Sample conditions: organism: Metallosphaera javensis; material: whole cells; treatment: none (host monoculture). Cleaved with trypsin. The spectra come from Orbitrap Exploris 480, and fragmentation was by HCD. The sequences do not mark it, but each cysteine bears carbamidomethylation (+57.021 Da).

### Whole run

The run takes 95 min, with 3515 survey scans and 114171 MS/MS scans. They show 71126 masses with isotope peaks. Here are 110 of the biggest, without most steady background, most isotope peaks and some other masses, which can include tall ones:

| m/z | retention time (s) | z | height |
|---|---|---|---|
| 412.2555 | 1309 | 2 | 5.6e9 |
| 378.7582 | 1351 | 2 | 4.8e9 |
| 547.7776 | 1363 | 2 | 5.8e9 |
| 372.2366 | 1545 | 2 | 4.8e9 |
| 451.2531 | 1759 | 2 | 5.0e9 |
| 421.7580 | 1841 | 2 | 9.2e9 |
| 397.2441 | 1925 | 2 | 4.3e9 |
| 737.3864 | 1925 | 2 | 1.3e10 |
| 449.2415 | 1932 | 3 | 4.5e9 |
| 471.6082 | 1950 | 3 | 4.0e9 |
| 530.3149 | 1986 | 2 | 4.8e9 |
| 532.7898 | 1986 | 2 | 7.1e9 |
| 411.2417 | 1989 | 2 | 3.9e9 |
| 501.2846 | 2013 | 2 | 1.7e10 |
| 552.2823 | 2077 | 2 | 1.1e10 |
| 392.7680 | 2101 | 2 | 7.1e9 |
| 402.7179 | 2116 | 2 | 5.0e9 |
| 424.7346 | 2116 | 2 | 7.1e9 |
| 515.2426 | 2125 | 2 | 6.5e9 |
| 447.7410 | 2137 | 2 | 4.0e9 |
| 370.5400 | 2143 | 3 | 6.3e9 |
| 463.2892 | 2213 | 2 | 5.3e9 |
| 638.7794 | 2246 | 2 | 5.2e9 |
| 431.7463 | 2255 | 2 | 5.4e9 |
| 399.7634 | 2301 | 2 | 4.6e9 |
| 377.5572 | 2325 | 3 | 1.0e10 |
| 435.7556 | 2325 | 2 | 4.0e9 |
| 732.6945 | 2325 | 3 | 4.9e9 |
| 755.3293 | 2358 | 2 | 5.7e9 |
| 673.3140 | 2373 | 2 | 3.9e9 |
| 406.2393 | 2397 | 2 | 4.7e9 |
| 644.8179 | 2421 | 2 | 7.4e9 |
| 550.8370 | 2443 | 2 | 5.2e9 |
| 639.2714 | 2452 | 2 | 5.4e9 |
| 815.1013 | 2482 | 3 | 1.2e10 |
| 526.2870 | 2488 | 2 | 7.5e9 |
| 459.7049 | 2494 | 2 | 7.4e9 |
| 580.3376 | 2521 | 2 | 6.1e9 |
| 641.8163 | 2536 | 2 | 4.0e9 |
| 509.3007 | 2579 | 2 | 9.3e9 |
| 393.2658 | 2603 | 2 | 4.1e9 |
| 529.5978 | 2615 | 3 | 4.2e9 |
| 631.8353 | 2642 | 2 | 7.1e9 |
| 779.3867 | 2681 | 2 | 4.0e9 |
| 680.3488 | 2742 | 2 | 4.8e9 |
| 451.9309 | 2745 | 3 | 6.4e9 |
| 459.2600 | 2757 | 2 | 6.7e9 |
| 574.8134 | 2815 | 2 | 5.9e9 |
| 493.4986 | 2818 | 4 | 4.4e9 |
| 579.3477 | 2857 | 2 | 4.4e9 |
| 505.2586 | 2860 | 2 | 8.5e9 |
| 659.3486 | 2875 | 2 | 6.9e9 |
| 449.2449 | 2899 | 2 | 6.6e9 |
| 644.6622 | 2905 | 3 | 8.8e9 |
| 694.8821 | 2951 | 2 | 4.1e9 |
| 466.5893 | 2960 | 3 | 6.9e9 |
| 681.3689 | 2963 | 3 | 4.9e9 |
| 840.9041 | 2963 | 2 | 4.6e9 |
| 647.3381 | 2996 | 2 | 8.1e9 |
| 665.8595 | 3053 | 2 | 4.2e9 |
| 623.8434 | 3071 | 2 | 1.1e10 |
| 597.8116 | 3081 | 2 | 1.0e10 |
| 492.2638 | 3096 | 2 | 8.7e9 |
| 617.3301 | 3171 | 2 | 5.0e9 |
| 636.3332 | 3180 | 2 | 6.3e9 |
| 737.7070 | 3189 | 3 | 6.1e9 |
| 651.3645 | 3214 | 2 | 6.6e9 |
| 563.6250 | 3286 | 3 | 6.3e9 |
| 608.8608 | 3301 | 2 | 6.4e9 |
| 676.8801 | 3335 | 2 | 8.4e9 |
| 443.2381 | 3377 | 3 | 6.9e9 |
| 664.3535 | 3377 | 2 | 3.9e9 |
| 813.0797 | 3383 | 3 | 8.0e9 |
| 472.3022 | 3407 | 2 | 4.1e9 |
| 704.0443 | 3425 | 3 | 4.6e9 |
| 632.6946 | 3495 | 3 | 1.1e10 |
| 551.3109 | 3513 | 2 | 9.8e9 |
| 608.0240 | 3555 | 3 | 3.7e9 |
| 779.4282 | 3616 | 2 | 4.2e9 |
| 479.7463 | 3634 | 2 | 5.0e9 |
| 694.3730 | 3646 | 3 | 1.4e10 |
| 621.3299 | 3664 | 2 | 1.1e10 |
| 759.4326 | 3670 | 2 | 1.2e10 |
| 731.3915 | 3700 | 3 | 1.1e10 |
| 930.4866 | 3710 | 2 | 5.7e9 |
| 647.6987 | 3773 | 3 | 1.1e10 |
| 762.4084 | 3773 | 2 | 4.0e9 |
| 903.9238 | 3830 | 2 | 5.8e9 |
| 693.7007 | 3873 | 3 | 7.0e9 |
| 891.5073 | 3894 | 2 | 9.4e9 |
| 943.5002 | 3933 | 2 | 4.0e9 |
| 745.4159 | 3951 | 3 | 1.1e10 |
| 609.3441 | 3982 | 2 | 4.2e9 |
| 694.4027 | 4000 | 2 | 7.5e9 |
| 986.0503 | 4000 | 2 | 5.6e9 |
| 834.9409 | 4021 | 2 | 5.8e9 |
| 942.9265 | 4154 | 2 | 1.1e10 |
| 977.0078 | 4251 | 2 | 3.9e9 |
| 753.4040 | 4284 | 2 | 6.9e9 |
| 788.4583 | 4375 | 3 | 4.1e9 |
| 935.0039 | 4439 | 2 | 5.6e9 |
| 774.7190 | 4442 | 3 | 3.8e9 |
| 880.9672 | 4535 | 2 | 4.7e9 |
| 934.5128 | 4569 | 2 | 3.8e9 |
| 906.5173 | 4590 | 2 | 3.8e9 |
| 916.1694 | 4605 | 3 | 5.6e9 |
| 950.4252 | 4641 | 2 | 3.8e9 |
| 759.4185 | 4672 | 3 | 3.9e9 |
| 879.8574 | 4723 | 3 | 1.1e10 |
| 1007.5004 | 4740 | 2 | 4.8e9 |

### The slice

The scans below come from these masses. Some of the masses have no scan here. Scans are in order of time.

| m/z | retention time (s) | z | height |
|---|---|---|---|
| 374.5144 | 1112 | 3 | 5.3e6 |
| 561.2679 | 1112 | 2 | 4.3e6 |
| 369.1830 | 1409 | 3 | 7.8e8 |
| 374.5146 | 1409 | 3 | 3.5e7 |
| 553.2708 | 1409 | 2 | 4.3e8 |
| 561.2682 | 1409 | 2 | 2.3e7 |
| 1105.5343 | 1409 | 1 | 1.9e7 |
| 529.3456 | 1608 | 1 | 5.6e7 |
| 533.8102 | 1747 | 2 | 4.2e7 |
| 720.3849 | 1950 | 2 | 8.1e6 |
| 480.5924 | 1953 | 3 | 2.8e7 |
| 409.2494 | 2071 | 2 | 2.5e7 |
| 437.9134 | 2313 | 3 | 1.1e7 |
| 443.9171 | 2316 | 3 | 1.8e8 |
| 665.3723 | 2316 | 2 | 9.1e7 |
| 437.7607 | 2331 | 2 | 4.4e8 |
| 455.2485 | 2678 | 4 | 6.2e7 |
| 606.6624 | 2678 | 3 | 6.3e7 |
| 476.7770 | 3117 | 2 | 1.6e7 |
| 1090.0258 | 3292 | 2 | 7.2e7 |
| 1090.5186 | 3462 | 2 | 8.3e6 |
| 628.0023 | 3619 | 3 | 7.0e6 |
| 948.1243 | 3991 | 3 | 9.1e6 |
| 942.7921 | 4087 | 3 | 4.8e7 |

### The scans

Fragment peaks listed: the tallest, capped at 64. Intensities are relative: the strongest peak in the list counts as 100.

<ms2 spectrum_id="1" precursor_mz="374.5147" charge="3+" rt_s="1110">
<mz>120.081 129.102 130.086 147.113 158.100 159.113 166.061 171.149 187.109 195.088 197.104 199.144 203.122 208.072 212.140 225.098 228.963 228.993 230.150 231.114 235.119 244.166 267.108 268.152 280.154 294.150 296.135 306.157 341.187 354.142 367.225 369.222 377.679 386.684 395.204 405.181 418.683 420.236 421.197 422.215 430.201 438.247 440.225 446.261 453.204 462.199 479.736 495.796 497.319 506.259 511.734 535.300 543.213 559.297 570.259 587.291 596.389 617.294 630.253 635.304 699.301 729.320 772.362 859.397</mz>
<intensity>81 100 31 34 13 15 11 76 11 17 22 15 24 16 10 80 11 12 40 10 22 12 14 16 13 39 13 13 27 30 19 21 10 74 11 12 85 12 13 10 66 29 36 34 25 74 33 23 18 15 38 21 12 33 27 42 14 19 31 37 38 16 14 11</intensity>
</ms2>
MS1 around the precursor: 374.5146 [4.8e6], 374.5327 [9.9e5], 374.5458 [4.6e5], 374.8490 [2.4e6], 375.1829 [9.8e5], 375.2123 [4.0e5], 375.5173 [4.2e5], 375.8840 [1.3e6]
First choice: VVSHEFEM[Oxidation]K (99%)
Peak labels: y1 147.113, y2 294.150, y4 570.259, y5 699.301, y6^2 418.683, y7^2 462.199, y8^2 511.734, b2 199.144, y1-H2O 129.102, y1-NH3 130.086, y2-CH4SO 230.150, y3-H2O 405.181, y4-CH4SO 506.259, y5-CH4SO 635.304, y6-CH4SO 772.362, y6-CH4SO^2 386.684, y7-CH4SO 859.397, y7-CH4SO^2 430.201, y8-CH4SO^2 479.736, a2 171.149, internal SHE 354.142, imm(F) 120.081

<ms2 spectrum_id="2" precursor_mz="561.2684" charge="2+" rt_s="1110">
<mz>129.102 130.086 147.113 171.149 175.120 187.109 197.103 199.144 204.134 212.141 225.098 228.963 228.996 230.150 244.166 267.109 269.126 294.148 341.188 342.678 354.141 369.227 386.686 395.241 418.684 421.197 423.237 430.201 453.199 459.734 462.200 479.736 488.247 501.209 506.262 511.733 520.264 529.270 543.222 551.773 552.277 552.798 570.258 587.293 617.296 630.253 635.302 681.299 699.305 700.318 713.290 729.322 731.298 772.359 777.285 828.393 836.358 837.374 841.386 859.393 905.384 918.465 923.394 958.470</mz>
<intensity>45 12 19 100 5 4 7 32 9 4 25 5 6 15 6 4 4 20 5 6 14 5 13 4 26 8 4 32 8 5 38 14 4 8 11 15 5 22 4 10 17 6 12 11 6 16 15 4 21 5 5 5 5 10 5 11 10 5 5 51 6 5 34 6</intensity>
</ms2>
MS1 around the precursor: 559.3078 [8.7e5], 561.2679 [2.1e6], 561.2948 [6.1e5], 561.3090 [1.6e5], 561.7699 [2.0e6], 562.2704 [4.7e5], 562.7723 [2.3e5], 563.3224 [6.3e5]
Same neutral mass as scan 1, in a different charge state and at about the same time. The peaks in common include that scan's b2, y1, y2, y4, y5, y6^2, y7^2 and y8^2.
First choice: VVSHEFEM[Oxidation]K (99%)
Peak labels: y1 147.113, y2 294.148, y4 570.258, y5 699.305, y6 836.358, y6^2 418.684, y7 923.394, y7^2 462.200, y8^2 511.733, b2 199.144, b4 423.237, b5 552.277, b7 828.393, y1-H2O 129.102, y1-NH3 130.086, y2-CH4SO 230.150, y4-CH4SO 506.262, y5-CH4SO 635.302, y5-H2O 681.299, y6-CH4SO 772.359, y6-CH4SO^2 386.686, y7-CH4SO 859.393, y7-H2O 905.384, y7-CH4SO^2 430.201, y7-H2O^2 453.199, y8-CH4SO 958.470, y8-CH4SO^2 479.736, a2 171.149, a4 395.241, parent-CH4SO^2 529.270, internal VS 187.109, internal SH-CO 197.103, internal SH 225.098, internal HE 267.109, internal SHE 354.141, internal SHEF 501.209, internal HEFE 543.222

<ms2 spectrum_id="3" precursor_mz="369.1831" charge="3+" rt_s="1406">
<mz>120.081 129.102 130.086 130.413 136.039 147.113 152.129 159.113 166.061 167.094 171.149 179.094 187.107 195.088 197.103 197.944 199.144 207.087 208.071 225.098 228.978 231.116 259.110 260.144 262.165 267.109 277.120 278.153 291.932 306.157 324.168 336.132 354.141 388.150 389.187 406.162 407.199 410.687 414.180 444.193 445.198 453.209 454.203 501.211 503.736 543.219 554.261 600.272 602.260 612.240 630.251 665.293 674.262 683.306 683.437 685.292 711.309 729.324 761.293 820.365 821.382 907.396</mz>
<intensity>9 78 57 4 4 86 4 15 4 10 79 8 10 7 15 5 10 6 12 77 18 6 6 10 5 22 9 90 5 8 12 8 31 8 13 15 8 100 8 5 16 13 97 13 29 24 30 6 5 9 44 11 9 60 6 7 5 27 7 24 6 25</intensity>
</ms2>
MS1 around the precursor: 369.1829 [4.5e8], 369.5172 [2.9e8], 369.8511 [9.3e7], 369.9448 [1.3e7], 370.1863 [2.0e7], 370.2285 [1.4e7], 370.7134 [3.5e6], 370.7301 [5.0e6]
Relative to scan 2, the neutral mass is about 15.99 Da lighter. The peaks in common include scan 2's b2 and y1. Moved by the same mass, divided by the ion's charge: that scan's y2 to 278.153, y4 to 554.261, y5 to 683.306, y6 to 820.365, y6^2 to 410.687.
First choice: VVSHEFEMK (99%)
Peak labels: y1 147.113, y2 278.153, y3 407.199, y4 554.261, y5 683.306, y6 820.365, y6^2 410.687, y7 907.396, y7^2 454.203, y8^2 503.736, b2 199.144, y1-H2O 129.102, y1-NH3 130.086, y2-H2O 260.144, y3-H2O 389.187, y5-H2O 665.293, y7-H2O^2 445.198, a2 171.149, internal VS-CO 159.113, internal VS 187.107, internal SH-CO 197.103, internal SH-H2O 207.087, internal SH 225.098, internal EF-H2O 259.110, internal HE 267.109, internal EF 277.120, internal VSH-H2O 306.157, internal VSH 324.168, internal SHE-H2O 336.132, internal SHE 354.141, internal EFE-H2O 388.150, internal EFE 406.162, internal HEF 414.180, internal VSHE 453.209, internal SHEF 501.211, internal HEFE 543.219, imm(F) 120.081

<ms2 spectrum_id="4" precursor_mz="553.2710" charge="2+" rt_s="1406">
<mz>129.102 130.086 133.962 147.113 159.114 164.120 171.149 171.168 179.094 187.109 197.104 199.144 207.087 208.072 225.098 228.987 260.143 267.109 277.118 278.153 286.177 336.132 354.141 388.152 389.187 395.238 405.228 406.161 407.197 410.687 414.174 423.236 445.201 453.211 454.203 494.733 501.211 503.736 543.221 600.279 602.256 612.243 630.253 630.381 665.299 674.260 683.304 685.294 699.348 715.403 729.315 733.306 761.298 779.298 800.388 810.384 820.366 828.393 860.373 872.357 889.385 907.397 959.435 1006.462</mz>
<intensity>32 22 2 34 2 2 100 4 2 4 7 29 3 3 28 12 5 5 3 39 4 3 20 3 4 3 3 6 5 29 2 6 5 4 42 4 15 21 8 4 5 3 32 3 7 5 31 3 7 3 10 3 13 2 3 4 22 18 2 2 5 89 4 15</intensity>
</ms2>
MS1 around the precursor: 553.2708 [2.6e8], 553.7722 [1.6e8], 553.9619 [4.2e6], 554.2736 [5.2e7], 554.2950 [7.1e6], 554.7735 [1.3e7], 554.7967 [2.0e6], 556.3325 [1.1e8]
Same neutral mass as scan 3, at another charge and at about the same time. Recurring here: scan 3's y2, y3, y5, y6, y6^2, y7, y7^2 and y8^2.
First choice: VVSHEFEMK (99%)
Peak labels: y1 147.113, y2 278.153, y3 407.197, y5 683.304, y6 820.366, y6^2 410.687, y7 907.397, y7^2 454.203, y8 1006.462, y8^2 503.736, b2 199.144, b3 286.177, b4 423.236, b6 699.348, b7 828.393, b8 959.435, y1-H2O 129.102, y1-NH3 130.086, y2-H2O 260.143, y3-H2O 389.187, y5-H2O 665.299, y7-H2O 889.385, y7-H2O^2 445.201, y8-H2O^2 494.733, b4-H2O 405.228, b7-H2O 810.384, a2 171.149, a4 395.238, internal VS-CO 159.114, internal VS 187.109, internal SH-CO 197.104, internal SH-H2O 207.087, internal SH 225.098, internal HE 267.109, internal EF 277.118, internal SHE-H2O 336.132, internal SHE 354.141, internal EFE-H2O 388.152, internal EFE 406.161, internal HEF 414.174, internal VSHE 453.211, internal SHEF 501.211, internal HEFE 543.221

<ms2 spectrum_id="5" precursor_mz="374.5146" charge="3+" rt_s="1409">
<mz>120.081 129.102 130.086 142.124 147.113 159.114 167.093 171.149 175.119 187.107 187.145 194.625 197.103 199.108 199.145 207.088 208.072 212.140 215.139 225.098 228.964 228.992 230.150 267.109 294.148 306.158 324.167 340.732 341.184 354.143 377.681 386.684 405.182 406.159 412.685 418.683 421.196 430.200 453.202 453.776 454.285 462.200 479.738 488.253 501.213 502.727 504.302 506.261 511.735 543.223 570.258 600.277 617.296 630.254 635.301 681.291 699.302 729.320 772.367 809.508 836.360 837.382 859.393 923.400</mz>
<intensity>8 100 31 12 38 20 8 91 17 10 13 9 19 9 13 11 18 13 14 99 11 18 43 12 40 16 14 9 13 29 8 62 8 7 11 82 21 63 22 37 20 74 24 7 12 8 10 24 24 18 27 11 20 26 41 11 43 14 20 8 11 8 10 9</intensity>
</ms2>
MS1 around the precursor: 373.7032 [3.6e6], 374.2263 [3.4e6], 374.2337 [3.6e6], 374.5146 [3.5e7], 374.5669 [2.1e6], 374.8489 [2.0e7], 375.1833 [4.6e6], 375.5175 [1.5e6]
Same neutral mass as scan 2, at another charge, but 5 min later. The peaks in common include that scan's y2, y4, y5, y6, y6^2, y7, y7^2 and y8^2.
First choice: VVSHEFEM[Oxidation]K (99%)
Peak labels: y1 147.113, y2 294.148, y4 570.258, y5 699.302, y6 836.360, y6^2 418.683, y7 923.400, y7^2 462.200, y8^2 511.735, b2 199.145, y1-H2O 129.102, y1-NH3 130.086, y2-CH4SO 230.150, y3-H2O 405.182, y4-CH4SO 506.261, y5-CH4SO 635.301, y5-H2O 681.291, y6-CH4SO 772.367, y6-CH4SO^2 386.684, y7-CH4SO 859.393, y7-CH4SO^2 430.200, y8-CH4SO^2 479.738, y8-H2O^2 502.727, a2 171.149, internal VSH-H2O 306.158, internal VSH 324.167, internal SHE 354.143, internal EFE 406.159, internal SHEF 501.213, internal HEFE 543.223, imm(F) 120.081

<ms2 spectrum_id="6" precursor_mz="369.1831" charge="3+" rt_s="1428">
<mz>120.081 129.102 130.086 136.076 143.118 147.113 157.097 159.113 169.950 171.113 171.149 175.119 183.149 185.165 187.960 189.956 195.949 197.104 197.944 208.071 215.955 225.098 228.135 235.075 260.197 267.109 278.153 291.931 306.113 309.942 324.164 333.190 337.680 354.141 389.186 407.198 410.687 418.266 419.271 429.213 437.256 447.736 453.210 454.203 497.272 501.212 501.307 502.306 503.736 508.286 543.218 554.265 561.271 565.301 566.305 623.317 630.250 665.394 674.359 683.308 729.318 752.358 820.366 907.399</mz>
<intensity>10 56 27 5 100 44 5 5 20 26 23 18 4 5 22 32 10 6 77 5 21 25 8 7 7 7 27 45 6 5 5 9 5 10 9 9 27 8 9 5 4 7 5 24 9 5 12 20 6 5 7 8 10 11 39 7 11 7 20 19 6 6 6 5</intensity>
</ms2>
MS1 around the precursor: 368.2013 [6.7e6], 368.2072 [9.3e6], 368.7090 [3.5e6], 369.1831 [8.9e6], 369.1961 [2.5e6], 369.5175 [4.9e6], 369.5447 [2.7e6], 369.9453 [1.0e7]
Same precursor as scan 3 and at about the same time. Shared peaks include scan 3's y3, y4, y5, y6, y6^2, y7, y7^2 and y8^2.
First choice: VVSHEFEMK (99%)
Peak labels: y1 147.113, y2 278.153, y3 407.198, y4 554.265, y5 683.308, y6 820.366, y6^2 410.687, y7 907.399, y7^2 454.203, y8^2 503.736, y1-H2O 129.102, y1-NH3 130.086, y3-H2O 389.186, a2 171.149, internal SHE 354.141, internal VSHE 453.210, internal SHEF 501.212, internal HEFE 543.218, imm(F) 120.081

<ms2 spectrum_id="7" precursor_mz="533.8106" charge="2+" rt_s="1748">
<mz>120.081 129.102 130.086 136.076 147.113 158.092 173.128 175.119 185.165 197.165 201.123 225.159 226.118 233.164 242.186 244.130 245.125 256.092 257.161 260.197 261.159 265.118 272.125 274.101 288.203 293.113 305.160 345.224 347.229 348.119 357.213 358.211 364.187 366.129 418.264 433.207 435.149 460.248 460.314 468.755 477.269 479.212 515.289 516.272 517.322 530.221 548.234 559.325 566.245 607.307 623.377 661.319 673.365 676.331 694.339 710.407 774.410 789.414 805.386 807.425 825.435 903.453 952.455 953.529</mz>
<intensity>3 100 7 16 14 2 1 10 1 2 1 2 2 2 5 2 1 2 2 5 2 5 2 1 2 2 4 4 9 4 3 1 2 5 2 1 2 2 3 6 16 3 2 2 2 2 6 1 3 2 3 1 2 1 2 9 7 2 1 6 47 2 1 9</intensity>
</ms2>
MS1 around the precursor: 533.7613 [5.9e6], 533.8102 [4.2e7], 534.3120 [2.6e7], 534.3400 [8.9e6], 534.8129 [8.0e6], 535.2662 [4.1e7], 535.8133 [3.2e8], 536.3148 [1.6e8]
First choice: LKDSYLSIK (65%) / LKDSYISIK (35%)
Leucine and isoleucine cannot be told apart here.
Peak labels, taking the likeliest candidate: y1 147.113, y2 260.197, y3 347.229, y4 460.314, y5 623.377, y6 710.407, y7 825.435, y8 953.529, y8^2 477.269, b2 242.186, b3 357.213, b5 607.307, b7 807.425, y1-H2O 129.102, y1-NH3 130.086, y8-NH3^2 468.755, b2-NH3 225.159, b7-H2O 789.414, internal LS-CO 173.128, internal LS 201.123, internal KD 244.130, internal DSY-H2O 348.119, internal SYL 364.187, internal DSY 366.129, internal DSYL 479.212, imm(Y) 136.076
Likely interfering peptide: YETNVDGLR (2+), giving y1 175.119, y2 288.203, b2 293.113, y3 345.224, y4 460.248, y6 673.365, y7 774.410, y8 903.453

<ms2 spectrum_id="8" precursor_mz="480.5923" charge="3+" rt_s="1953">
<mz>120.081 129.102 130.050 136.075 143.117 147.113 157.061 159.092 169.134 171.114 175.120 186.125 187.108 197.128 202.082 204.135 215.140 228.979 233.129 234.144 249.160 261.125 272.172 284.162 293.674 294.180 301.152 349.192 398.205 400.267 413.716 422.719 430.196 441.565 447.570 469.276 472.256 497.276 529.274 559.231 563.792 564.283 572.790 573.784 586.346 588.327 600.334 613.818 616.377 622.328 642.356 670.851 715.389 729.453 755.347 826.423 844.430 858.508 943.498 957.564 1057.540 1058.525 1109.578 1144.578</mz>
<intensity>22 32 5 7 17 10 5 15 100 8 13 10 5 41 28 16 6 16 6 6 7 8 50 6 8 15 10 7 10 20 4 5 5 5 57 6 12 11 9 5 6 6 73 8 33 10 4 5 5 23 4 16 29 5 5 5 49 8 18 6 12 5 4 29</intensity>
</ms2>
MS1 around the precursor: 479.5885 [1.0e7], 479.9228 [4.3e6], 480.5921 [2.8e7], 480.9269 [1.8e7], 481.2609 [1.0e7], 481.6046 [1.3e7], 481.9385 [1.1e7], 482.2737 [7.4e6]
First choice: VPVSNVEEWKPR (99%)
Peak labels: y1 175.120, y2 272.172, y3 400.267, y4 586.346, y4^2 293.674, y5 715.389, y6 844.430, y6^2 422.719, y7 943.498, y7^2 472.256, y8 1057.540, y8^2 529.274, y9 1144.578, y9^2 572.790, y10^2 622.328, y11^2 670.851, y11^3 447.570, b2 197.128, b5 497.276, y5-H2O^2 349.192, y6-H2O 826.423, y6-H2O^2 413.716, y9-H2O^2 563.792, y9-NH3^2 564.283, y10-NH3^2 613.818, a2 169.134, a5 469.276, internal VS 187.108, internal SN 202.082, internal PVS 284.162, internal VSN 301.152, internal PVSN 398.205, internal SNVE 430.196, imm(W) 159.092

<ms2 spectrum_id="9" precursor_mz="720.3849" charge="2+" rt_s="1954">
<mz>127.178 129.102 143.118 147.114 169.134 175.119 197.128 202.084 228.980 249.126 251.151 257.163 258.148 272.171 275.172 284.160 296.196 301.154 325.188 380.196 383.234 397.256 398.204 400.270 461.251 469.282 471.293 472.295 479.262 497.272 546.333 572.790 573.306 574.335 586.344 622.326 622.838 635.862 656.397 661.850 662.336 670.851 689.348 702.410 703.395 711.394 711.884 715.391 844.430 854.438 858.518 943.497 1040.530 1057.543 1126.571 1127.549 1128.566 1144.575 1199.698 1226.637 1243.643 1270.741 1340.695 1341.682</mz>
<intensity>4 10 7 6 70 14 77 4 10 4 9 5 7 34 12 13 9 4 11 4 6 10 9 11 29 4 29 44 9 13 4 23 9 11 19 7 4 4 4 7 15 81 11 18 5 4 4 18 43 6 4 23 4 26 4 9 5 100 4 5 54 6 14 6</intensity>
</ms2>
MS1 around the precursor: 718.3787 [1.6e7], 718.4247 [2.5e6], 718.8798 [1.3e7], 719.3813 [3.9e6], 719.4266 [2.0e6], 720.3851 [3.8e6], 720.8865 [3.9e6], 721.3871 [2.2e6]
The same neutral mass as scan 8, at another charge and at about the same time. Shared peaks include scan 8's y5, y6, y7, y8, y9, y9^2, y10^2 and y11^2.
First choice: VPVSNVEEWKPR (99%)
Peak labels: y1 175.119, y2 272.171, y3 400.270, y4 586.344, y5 715.391, y6 844.430, y7 943.497, y8 1057.543, y9 1144.575, y9^2 572.790, y10 1243.643, y10^2 622.326, y11 1340.695, y11^2 670.851, b2 197.128, b3 296.196, b5 497.272, y9-H2O 1126.571, y9-NH3 1127.549, y11-H2O^2 661.850, y11-NH3^2 662.336, b5-H2O 479.262, a2 169.134, internal SN 202.084, internal PVS 284.160, internal PVSN 398.204

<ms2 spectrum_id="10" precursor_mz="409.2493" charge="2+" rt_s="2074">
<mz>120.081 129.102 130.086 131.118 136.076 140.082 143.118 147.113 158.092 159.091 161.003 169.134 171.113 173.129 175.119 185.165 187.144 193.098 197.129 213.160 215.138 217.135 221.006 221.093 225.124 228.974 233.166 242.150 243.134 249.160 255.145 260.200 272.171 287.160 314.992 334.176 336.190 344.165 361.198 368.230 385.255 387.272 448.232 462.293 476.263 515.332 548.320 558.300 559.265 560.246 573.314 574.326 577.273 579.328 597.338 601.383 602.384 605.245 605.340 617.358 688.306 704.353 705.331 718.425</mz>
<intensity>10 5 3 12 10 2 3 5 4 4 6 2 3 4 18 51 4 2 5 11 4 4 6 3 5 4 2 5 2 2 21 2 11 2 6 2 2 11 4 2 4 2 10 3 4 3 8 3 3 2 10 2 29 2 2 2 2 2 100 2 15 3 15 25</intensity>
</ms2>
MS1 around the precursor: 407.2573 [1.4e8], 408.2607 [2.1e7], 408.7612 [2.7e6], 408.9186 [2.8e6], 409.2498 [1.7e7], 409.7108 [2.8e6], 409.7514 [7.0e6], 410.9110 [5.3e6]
First choice: VLGYIPR (99%)
Peak labels: y1 175.119, y2 272.171, y3 385.255, y4 548.320, y5 605.340, y6 718.425, b2 213.160, y1-NH3 158.092, y2-NH3 255.145, y3-NH3 368.230, a2 185.165, internal LG-CO 143.118, internal LG 171.113, internal GY-CO 193.098, internal GY 221.093, internal LGY 334.176, imm(Y) 136.076

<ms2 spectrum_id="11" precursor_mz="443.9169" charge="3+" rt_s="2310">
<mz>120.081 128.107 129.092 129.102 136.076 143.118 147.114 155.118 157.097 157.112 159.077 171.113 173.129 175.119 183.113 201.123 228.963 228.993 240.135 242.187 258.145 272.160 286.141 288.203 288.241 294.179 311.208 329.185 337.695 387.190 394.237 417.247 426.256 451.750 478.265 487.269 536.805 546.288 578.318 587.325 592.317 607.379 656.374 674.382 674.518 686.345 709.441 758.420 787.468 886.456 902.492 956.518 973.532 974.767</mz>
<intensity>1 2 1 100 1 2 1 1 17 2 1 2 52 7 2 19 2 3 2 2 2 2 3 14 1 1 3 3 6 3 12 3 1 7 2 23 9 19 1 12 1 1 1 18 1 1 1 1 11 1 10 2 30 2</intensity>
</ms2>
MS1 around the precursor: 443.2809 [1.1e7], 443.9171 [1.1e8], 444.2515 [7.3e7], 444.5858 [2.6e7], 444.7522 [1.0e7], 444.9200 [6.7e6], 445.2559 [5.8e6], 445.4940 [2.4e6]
First choice: GVTVADLKEEIR (99%)
Peak labels: y1 175.119, y2 288.203, y3 417.247, y4 546.288, y5 674.382, y5^2 337.695, y6 787.468, y6^2 394.237, y7 902.492, y7^2 451.750, y8 973.532, y8^2 487.269, y9^2 536.805, y10^2 587.325, b2 157.097, b3 258.145, b11^2 578.318, y5-NH3^2 329.185, y8-H2O^2 478.265, b3-H2O 240.135, a2 129.102, internal VA-CO 143.118, internal VA 171.113, internal VT-CO 173.129, internal VT-H2O 183.113, internal VT 201.123, internal LK 242.187, internal TVA 272.160, internal VAD 286.141, internal KEE 387.190

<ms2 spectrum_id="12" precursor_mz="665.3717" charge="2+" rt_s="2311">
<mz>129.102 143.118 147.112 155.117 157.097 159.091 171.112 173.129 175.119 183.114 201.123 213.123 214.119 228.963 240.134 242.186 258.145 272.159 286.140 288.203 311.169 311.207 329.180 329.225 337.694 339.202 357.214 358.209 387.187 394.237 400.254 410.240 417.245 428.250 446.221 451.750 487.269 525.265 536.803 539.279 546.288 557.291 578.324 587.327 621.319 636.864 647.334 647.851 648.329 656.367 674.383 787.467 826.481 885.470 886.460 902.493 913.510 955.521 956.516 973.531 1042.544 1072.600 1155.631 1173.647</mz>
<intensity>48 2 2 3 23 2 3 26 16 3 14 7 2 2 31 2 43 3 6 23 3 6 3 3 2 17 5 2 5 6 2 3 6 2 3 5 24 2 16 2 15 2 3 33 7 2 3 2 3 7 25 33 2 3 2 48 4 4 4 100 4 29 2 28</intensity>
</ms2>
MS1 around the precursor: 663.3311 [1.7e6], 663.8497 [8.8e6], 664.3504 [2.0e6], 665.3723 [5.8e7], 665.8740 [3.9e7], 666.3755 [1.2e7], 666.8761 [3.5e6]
Same neutral mass as scan 11, in a different charge state and at about the same time. Shared peaks include that scan's y6, y6^2, y7, y7^2, y8, y8^2, y9^2 and y10^2.
First choice: GVTVADLKEEIR (99%)
Peak labels: y1 175.119, y2 288.203, y3 417.245, y4 546.288, y5 674.383, y6 787.467, y6^2 394.237, y7 902.493, y7^2 451.750, y8 973.531, y8^2 487.269, y9 1072.600, y9^2 536.803, y10 1173.647, y10^2 587.327, y11^2 636.864, b2 157.097, b3 258.145, b4 357.214, b5 428.250, b7 656.367, b10 1042.544, b11 1155.631, y7-NH3 885.470, y8-H2O 955.521, b3-H2O 240.134, b4-H2O 339.202, b5-H2O 410.240, b6-H2O 525.265, a2 129.102, a5 400.254, internal VA-CO 143.118, internal VA 171.112, internal VT-CO 173.129, internal VT-H2O 183.114, internal VT 201.123, internal LK 242.186, internal TVA 272.159, internal VAD 286.140, internal KEE 387.187, y8-H2O iso1 956.516

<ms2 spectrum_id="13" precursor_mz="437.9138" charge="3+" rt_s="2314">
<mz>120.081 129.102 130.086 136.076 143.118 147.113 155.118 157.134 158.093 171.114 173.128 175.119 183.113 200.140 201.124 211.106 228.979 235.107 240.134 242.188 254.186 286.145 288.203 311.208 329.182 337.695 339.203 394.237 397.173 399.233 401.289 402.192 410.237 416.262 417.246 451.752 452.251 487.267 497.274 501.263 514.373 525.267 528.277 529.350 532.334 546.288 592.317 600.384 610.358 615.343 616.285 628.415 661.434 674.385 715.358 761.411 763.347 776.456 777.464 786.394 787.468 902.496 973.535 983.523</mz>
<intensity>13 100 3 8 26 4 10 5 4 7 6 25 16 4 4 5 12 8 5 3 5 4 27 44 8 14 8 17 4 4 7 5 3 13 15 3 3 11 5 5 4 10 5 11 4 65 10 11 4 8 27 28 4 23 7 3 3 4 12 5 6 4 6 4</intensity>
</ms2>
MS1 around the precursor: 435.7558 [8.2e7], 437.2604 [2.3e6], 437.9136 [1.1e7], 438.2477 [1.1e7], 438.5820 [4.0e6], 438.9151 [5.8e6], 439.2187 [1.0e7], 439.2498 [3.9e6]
Relative to scan 12, the neutral mass is about 18.01 Da lighter. Recurring here: that scan's y4, y5, y6, y6^2, y7, y7^2, y8 and y8^2. Moved by the same mass: scan 12's b3 to 240.134, b4 to 339.203, b5 to 410.237.
First choice: GVT[Dehydrated]VADLKEEIR (85%) / anything else (15%)
Peak labels: y1 175.119, y2 288.203, y3 417.246, y4 546.288, y5 674.385, y5^2 337.695, y6 787.468, y6^2 394.237, y7 902.496, y7^2 451.752, y8 973.535, y8^2 487.267, b3 240.134, b4 339.203, b5 410.237, b6 525.267, y1-NH3 158.093, y3-H2O 399.233, y4-H2O 528.277, y5-NH3^2 329.182, a2 129.102, a4 311.208, a6 497.274, internal VA-CO 143.118, internal VT[Dehydrated]-CO 155.118, internal VA 171.114, internal VT[Dehydrated] 183.113, internal LK 242.188, y7^2 iso1 452.251

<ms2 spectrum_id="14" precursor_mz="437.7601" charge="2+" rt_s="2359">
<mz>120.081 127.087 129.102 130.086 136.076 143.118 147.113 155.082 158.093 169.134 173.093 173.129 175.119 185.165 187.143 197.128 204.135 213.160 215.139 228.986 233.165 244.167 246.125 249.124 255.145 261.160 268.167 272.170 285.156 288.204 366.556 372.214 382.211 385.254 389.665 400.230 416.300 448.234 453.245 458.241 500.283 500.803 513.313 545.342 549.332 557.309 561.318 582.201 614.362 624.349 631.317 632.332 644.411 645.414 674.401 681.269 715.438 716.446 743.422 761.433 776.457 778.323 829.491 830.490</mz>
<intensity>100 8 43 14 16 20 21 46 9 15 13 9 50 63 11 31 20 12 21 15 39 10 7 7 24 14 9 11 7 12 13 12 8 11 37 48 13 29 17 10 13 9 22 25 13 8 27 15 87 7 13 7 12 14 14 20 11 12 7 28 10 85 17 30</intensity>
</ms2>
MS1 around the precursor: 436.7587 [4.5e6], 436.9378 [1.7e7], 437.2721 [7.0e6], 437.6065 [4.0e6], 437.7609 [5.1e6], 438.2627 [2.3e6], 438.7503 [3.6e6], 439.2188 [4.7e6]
First choice: IFTIGAPR (99%)
Peak labels: y1 175.119, y2 272.170, y4 400.230, y5 513.313, y6 614.362, y7 761.433, b2 261.160, y1-NH3 158.093, y2-NH3 255.145, y7-H2O 743.422, y7-H2O^2 372.214, a2 233.165, imm(F) 120.081

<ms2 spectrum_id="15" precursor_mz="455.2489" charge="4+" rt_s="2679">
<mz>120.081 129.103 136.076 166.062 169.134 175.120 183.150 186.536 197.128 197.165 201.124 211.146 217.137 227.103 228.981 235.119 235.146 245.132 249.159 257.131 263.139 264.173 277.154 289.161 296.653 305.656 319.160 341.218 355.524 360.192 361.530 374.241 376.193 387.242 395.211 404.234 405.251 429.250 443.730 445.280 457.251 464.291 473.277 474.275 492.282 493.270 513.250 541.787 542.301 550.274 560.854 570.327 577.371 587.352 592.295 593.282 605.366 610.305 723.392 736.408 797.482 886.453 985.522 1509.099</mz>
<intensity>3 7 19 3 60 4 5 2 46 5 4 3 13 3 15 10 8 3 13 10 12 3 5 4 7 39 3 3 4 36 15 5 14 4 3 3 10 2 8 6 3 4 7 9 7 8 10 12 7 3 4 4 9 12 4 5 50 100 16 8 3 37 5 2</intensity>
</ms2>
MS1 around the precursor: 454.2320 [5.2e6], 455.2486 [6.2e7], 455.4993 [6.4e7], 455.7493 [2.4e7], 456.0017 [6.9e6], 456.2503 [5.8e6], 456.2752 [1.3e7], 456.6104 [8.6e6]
First choice: KYISLMPVYLPHSGGR (99%)
Peak labels: y1 175.120, y3 289.161, y4 376.193, y5 513.250, y5^2 257.131, y6 610.305, y6^2 305.656, y7 723.392, y8 886.453, y8^2 443.730, y9 985.522, y9^2 493.270, y10^2 541.787, y10^3 361.530, b3 405.251, b4 492.282, b5 605.366, b6 736.408, y6-H2O 592.295, y6-NH3 593.282, y6-H2O^2 296.653, b3-H2O 387.242, b4-H2O 474.275, b5-H2O 587.352, b6-NH3^2 360.192, a2 264.173, a5 577.371, internal PV-CO 169.134, internal LP-CO 183.150, internal PV 197.128, internal IS 201.124, internal LP 211.146, internal LM-CO 217.137, internal PH 235.119, internal VY-CO 235.146, internal LM 245.132, internal YI-CO 249.159, internal VY 263.139, internal YI 277.154, internal PVYL 473.277, internal PVYLP 570.327, imm(Y) 136.076

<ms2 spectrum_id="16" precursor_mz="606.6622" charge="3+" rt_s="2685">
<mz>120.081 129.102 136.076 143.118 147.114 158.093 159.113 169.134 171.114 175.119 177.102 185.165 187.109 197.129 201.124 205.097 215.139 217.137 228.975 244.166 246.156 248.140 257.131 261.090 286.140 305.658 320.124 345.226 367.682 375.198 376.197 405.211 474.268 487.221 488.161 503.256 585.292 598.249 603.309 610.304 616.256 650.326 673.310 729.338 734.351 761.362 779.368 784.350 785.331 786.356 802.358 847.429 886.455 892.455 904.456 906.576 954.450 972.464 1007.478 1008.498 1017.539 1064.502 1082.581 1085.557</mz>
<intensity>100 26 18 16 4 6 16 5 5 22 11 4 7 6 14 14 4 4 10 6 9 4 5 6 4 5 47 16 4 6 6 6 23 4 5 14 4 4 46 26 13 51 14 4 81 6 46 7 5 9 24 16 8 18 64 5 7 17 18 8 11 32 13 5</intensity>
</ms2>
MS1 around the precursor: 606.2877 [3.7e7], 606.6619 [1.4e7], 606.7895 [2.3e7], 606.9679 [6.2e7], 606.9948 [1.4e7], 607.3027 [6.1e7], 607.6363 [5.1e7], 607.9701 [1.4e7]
The same neutral mass as scan 15, in a different charge state and at about the same time. Shared peaks include scan 15's y1, y4, y5^2, y6, y6^2 and y8.
First choice: KYISLMPVYLPHSGGR (90%)
Peak labels: y1 175.119, y4 376.197, y5^2 257.131, y6 610.304, y6^2 305.658, y8 886.455, y10 1082.581, y1-NH3 158.093, b4-H2O 474.268, imm(Y) 136.076

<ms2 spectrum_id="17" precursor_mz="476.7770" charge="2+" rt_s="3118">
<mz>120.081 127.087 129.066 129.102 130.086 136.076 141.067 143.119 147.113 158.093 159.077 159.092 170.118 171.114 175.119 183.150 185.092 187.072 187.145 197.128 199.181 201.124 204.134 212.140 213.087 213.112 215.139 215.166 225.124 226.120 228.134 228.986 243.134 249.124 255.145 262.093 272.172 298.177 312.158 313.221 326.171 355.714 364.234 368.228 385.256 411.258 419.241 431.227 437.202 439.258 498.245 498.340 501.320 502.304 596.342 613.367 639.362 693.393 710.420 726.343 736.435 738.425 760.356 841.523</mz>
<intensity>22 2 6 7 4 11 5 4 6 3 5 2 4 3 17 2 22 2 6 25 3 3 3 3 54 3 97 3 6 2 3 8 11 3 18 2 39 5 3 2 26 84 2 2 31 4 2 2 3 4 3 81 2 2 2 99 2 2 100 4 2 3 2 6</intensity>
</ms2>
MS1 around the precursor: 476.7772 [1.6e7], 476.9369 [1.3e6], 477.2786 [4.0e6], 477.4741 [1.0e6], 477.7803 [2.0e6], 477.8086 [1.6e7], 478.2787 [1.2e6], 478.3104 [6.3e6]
First choice: ELPDIIPR (95%)
Peak labels: y1 175.119, y2 272.172, y3 385.256, y4 498.340, y5 613.367, y6 710.420, y6^2 355.714, b2 243.134, y1-NH3 158.093, y2-NH3 255.145, y3-NH3 368.228, y5-NH3 596.342, y6-NH3 693.393, b2-H2O 225.124, b4-H2O 437.202, a2 215.139, internal PD-CO 185.092, internal PD 213.087, internal LPD 326.171, internal LPDI 439.258

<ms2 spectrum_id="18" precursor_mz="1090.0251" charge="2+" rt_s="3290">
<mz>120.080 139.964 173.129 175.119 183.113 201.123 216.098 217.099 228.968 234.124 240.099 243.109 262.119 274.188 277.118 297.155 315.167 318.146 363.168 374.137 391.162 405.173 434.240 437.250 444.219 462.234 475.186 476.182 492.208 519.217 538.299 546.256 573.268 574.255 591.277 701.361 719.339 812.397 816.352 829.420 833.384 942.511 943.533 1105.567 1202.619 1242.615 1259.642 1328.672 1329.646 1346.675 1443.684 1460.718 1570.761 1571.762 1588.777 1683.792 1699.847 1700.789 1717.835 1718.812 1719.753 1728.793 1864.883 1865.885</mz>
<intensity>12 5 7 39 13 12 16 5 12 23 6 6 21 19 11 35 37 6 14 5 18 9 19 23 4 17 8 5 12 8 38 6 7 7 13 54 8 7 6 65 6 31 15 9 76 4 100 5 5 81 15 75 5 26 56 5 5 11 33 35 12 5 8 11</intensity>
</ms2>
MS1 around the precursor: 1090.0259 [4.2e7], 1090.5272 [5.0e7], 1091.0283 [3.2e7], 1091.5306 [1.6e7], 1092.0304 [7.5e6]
First choice: VTNFEQNSGPYLQYTYVR (99%)
Peak labels: y1 175.119, y2 274.188, y3 437.250, y4 538.299, y5 701.361, y6 829.420, y7 942.511, y8 1105.567, y9 1202.619, y10 1259.642, y11 1346.675, y12 1460.718, y13 1588.777, y14 1717.835, y15 1864.883, b2 201.123, b3 315.167, b4 462.234, b5 591.277, b6 719.339, b7 833.384, y6-NH3 812.397, y10-NH3 1242.615, y11-H2O 1328.672, y11-NH3 1329.646, y12-NH3 1443.684, y13-H2O 1570.761, y13-NH3 1571.762, y14-NH3 1700.789, b2-H2O 183.113, b3-H2O 297.155, b4-H2O 444.219, b5-H2O 573.268, b5-NH3 574.255, b7-NH3 816.352, a2 173.129, a4 434.240, internal TN 216.098, internal NF-CO 234.124, internal QN 243.109, internal NF 262.119, internal FE 277.118, internal GPY 318.146, internal TNF 363.168, internal NFE 391.162, internal TNFE 492.208, internal NFEQ 519.217, imm(F) 120.080, y15 iso1 1865.885

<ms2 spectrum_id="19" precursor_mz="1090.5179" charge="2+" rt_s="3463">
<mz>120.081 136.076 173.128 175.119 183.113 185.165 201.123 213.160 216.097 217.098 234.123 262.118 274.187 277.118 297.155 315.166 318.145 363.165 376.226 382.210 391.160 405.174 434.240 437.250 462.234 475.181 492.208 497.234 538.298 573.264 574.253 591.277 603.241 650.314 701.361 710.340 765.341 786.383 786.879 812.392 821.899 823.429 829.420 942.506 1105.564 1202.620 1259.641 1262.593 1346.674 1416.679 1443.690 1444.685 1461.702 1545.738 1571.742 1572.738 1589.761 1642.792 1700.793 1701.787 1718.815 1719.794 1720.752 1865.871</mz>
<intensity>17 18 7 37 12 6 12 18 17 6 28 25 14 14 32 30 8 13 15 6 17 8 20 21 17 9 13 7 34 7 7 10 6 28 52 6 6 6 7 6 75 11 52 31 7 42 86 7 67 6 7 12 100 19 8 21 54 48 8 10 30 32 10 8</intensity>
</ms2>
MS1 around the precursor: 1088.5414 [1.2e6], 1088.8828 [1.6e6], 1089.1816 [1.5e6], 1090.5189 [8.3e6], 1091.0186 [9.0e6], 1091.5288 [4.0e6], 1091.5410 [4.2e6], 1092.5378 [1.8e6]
Against scan 18, this peptide measures about 0.99 Da heavier. Recurring here: scan 18's y4, y5, y6, y7, y8, y9, y10 and y11. Moved by the same mass: that scan's y12 to 1461.702, y13 to 1589.761, y14 to 1718.815, y15 to 1865.871.
First choice: VTNFEQN[Deamidated]SGPYLQYTYVR (99%)
Peak labels: y1 175.119, y2 274.187, y3 437.250, y4 538.298, y5 701.361, y6 829.420, y7 942.506, y8 1105.564, y9 1202.620, y10 1259.641, y11 1346.674, y12 1461.702, y13 1589.761, y14 1718.815, y15 1865.871, b2 201.123, b3 315.166, b4 462.234, b5 591.277, y6-NH3 812.392, y12-H2O 1443.690, y12-NH3 1444.685, y13-H2O 1571.742, y13-NH3 1572.738, y13-H2O^2 786.383, y14-H2O 1700.793, y14-NH3 1701.787, b2-H2O 183.113, b3-H2O 297.155, b5-H2O 573.264, b5-NH3 574.253, a2 173.128, a4 434.240, internal TN 216.097, internal NF-CO 234.123, internal NF 262.118, internal FE 277.118, internal GPY 318.145, internal TNF 363.165, internal NFE 391.160, internal FEQ 405.174, internal TNFE 492.208, imm(F) 120.081, imm(Y) 136.076, y13-H2O^2 iso1 786.879

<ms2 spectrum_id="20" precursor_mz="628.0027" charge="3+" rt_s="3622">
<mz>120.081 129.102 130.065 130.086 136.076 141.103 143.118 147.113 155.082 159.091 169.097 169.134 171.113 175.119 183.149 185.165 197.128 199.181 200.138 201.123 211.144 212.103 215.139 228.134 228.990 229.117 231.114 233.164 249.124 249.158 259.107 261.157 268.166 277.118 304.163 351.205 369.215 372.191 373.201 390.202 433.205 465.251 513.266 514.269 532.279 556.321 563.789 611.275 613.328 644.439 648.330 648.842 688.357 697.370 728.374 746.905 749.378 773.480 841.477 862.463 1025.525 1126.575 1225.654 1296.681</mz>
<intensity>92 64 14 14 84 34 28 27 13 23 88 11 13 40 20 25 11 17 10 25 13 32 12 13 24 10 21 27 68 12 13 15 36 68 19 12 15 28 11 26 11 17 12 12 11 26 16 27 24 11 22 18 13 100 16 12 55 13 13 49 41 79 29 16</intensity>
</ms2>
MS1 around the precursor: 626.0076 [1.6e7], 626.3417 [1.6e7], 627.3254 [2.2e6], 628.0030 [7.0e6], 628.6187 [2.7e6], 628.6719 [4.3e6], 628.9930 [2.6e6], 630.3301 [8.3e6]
First choice: no peptide assigned

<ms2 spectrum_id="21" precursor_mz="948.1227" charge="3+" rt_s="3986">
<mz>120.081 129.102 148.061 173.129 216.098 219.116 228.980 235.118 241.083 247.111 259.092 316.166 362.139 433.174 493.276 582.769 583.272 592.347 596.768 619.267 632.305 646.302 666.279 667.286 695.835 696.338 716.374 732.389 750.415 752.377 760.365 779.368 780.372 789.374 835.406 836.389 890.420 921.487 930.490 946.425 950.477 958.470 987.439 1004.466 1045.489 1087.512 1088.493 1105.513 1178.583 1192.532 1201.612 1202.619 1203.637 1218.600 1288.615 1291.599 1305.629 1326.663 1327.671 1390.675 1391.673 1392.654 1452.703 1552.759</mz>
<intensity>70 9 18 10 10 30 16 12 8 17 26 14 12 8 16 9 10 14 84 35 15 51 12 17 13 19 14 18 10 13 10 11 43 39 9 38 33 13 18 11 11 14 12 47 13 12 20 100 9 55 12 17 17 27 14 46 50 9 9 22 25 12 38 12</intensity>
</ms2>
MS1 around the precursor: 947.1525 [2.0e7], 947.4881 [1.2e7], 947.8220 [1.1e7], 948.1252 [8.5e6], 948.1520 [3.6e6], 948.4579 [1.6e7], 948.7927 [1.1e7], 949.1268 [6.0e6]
First choice: M[Oxidation]VDAPHLPEGEVVFSITNTGIRDAEE (99%)
Peak labels: y1 148.061, y5 619.267, y7 789.374, y8 890.420, y9 1004.466, y10 1105.513, y11 1218.600, y12 1305.629, y13 1452.703, b2 247.111, b3 362.139, b4 433.174, b6 667.286, b7 780.372, b11 1192.532, b11^2 596.768, b12 1291.599, b12^2 646.302, b13 1390.675, b13^2 695.835, y2-H2O 259.092, y9-NH3 987.439, y10-H2O 1087.512, y10-NH3 1088.493, b7-CH4SO 716.374, b13-CH4SO 1326.663, b14-H2O^2 760.365, a2 219.116, a7 752.377, internal TN 216.098, internal PH 235.118, imm(F) 120.081, b13^2 iso1 696.338, b13-CH4SO iso1 1327.671, b13 iso1 1391.673

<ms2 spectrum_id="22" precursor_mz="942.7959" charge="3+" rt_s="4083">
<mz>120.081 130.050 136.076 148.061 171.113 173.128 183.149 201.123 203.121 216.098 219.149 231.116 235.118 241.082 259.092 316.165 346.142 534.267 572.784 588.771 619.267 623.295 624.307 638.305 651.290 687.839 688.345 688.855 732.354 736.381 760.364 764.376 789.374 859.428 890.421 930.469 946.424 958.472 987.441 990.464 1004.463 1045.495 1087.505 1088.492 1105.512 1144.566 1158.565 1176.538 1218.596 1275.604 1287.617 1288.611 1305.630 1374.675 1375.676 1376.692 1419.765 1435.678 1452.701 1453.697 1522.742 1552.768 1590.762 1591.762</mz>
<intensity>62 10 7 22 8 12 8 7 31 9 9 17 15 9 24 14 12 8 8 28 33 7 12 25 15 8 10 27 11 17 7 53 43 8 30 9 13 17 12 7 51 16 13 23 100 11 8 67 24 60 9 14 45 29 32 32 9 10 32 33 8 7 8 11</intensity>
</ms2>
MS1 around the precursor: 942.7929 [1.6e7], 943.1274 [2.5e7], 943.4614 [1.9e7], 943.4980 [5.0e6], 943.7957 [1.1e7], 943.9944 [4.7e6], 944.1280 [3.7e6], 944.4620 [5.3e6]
Against scan 21, the neutral mass is about 15.98 Da lighter. The peaks in common include that scan's y5, y7, y8, y9, y10, y11, y12 and y13. Moved by the same mass, divided by the ion's charge: that scan's b6 to 651.290, b7 to 764.376, b11 to 1176.538, b11^2 to 588.771, b12 to 1275.604.
First choice: MVDAPHLPEGEVVFSITNTGIRDAEE (99%)
Peak labels: y1 148.061, y5 619.267, y6 732.354, y7 789.374, y8 890.421, y9 1004.463, y10 1105.512, y11 1218.596, y12 1305.630, y13 1452.701, b2 231.116, b3 346.142, b6 651.290, b7 764.376, b9 990.464, b11 1176.538, b11^2 588.771, b12 1275.604, b12^2 638.305, b13 1374.675, b13^2 687.839, y1-H2O 130.050, y2-H2O 259.092, y9-NH3 987.441, y10-H2O 1087.505, y10-NH3 1088.492, y12-H2O 1287.617, y12-NH3 1288.611, y13-NH3 1435.678, b15-H2O 1590.762, a2 203.121, a6 623.295, a7 736.381, internal GI 171.113, internal SI-CO 173.128, internal SI 201.123, internal TN 216.098, internal PH 235.118, imm(F) 120.081, b13^2 iso1 688.345, b13 iso1 1375.676, y13 iso1 1453.697, b15-H2O iso1 1591.762

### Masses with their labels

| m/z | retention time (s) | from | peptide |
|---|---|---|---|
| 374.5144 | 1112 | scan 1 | VVSHEFEM[Oxidation]K |
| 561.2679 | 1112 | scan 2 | VVSHEFEM[Oxidation]K |
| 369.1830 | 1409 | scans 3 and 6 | VVSHEFEMK |
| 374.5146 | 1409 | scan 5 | VVSHEFEM[Oxidation]K |
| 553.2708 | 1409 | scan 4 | VVSHEFEMK |
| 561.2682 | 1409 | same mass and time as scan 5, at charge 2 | VVSHEFEM[Oxidation]K |
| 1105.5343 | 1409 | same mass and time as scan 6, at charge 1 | VVSHEFEMK |
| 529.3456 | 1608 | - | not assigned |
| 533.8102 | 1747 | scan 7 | LKDSYLSIK (I or L uncertain) |
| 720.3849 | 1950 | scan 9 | VPVSNVEEWKPR |
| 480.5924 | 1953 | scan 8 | VPVSNVEEWKPR |
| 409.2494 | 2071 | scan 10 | VLGYIPR |
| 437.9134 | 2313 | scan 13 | GVT[Dehydrated]VADLKEEIR |
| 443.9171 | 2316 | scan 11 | GVTVADLKEEIR |
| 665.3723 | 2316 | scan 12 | GVTVADLKEEIR |
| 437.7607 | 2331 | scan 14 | IFTIGAPR |
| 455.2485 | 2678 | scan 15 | KYISLMPVYLPHSGGR |
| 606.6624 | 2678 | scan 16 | KYISLMPVYLPHSGGR |
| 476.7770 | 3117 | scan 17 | ELPDIIPR |
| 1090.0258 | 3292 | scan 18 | VTNFEQNSGPYLQYTYVR |
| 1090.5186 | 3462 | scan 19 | VTNFEQN[Deamidated]SGPYLQYTYVR |
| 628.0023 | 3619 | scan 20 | not assigned |
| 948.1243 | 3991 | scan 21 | M[Oxidation]VDAPHLPEGEVVFSITNTGIRDAEE |
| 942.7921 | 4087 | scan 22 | MVDAPHLPEGEVVFSITNTGIRDAEE |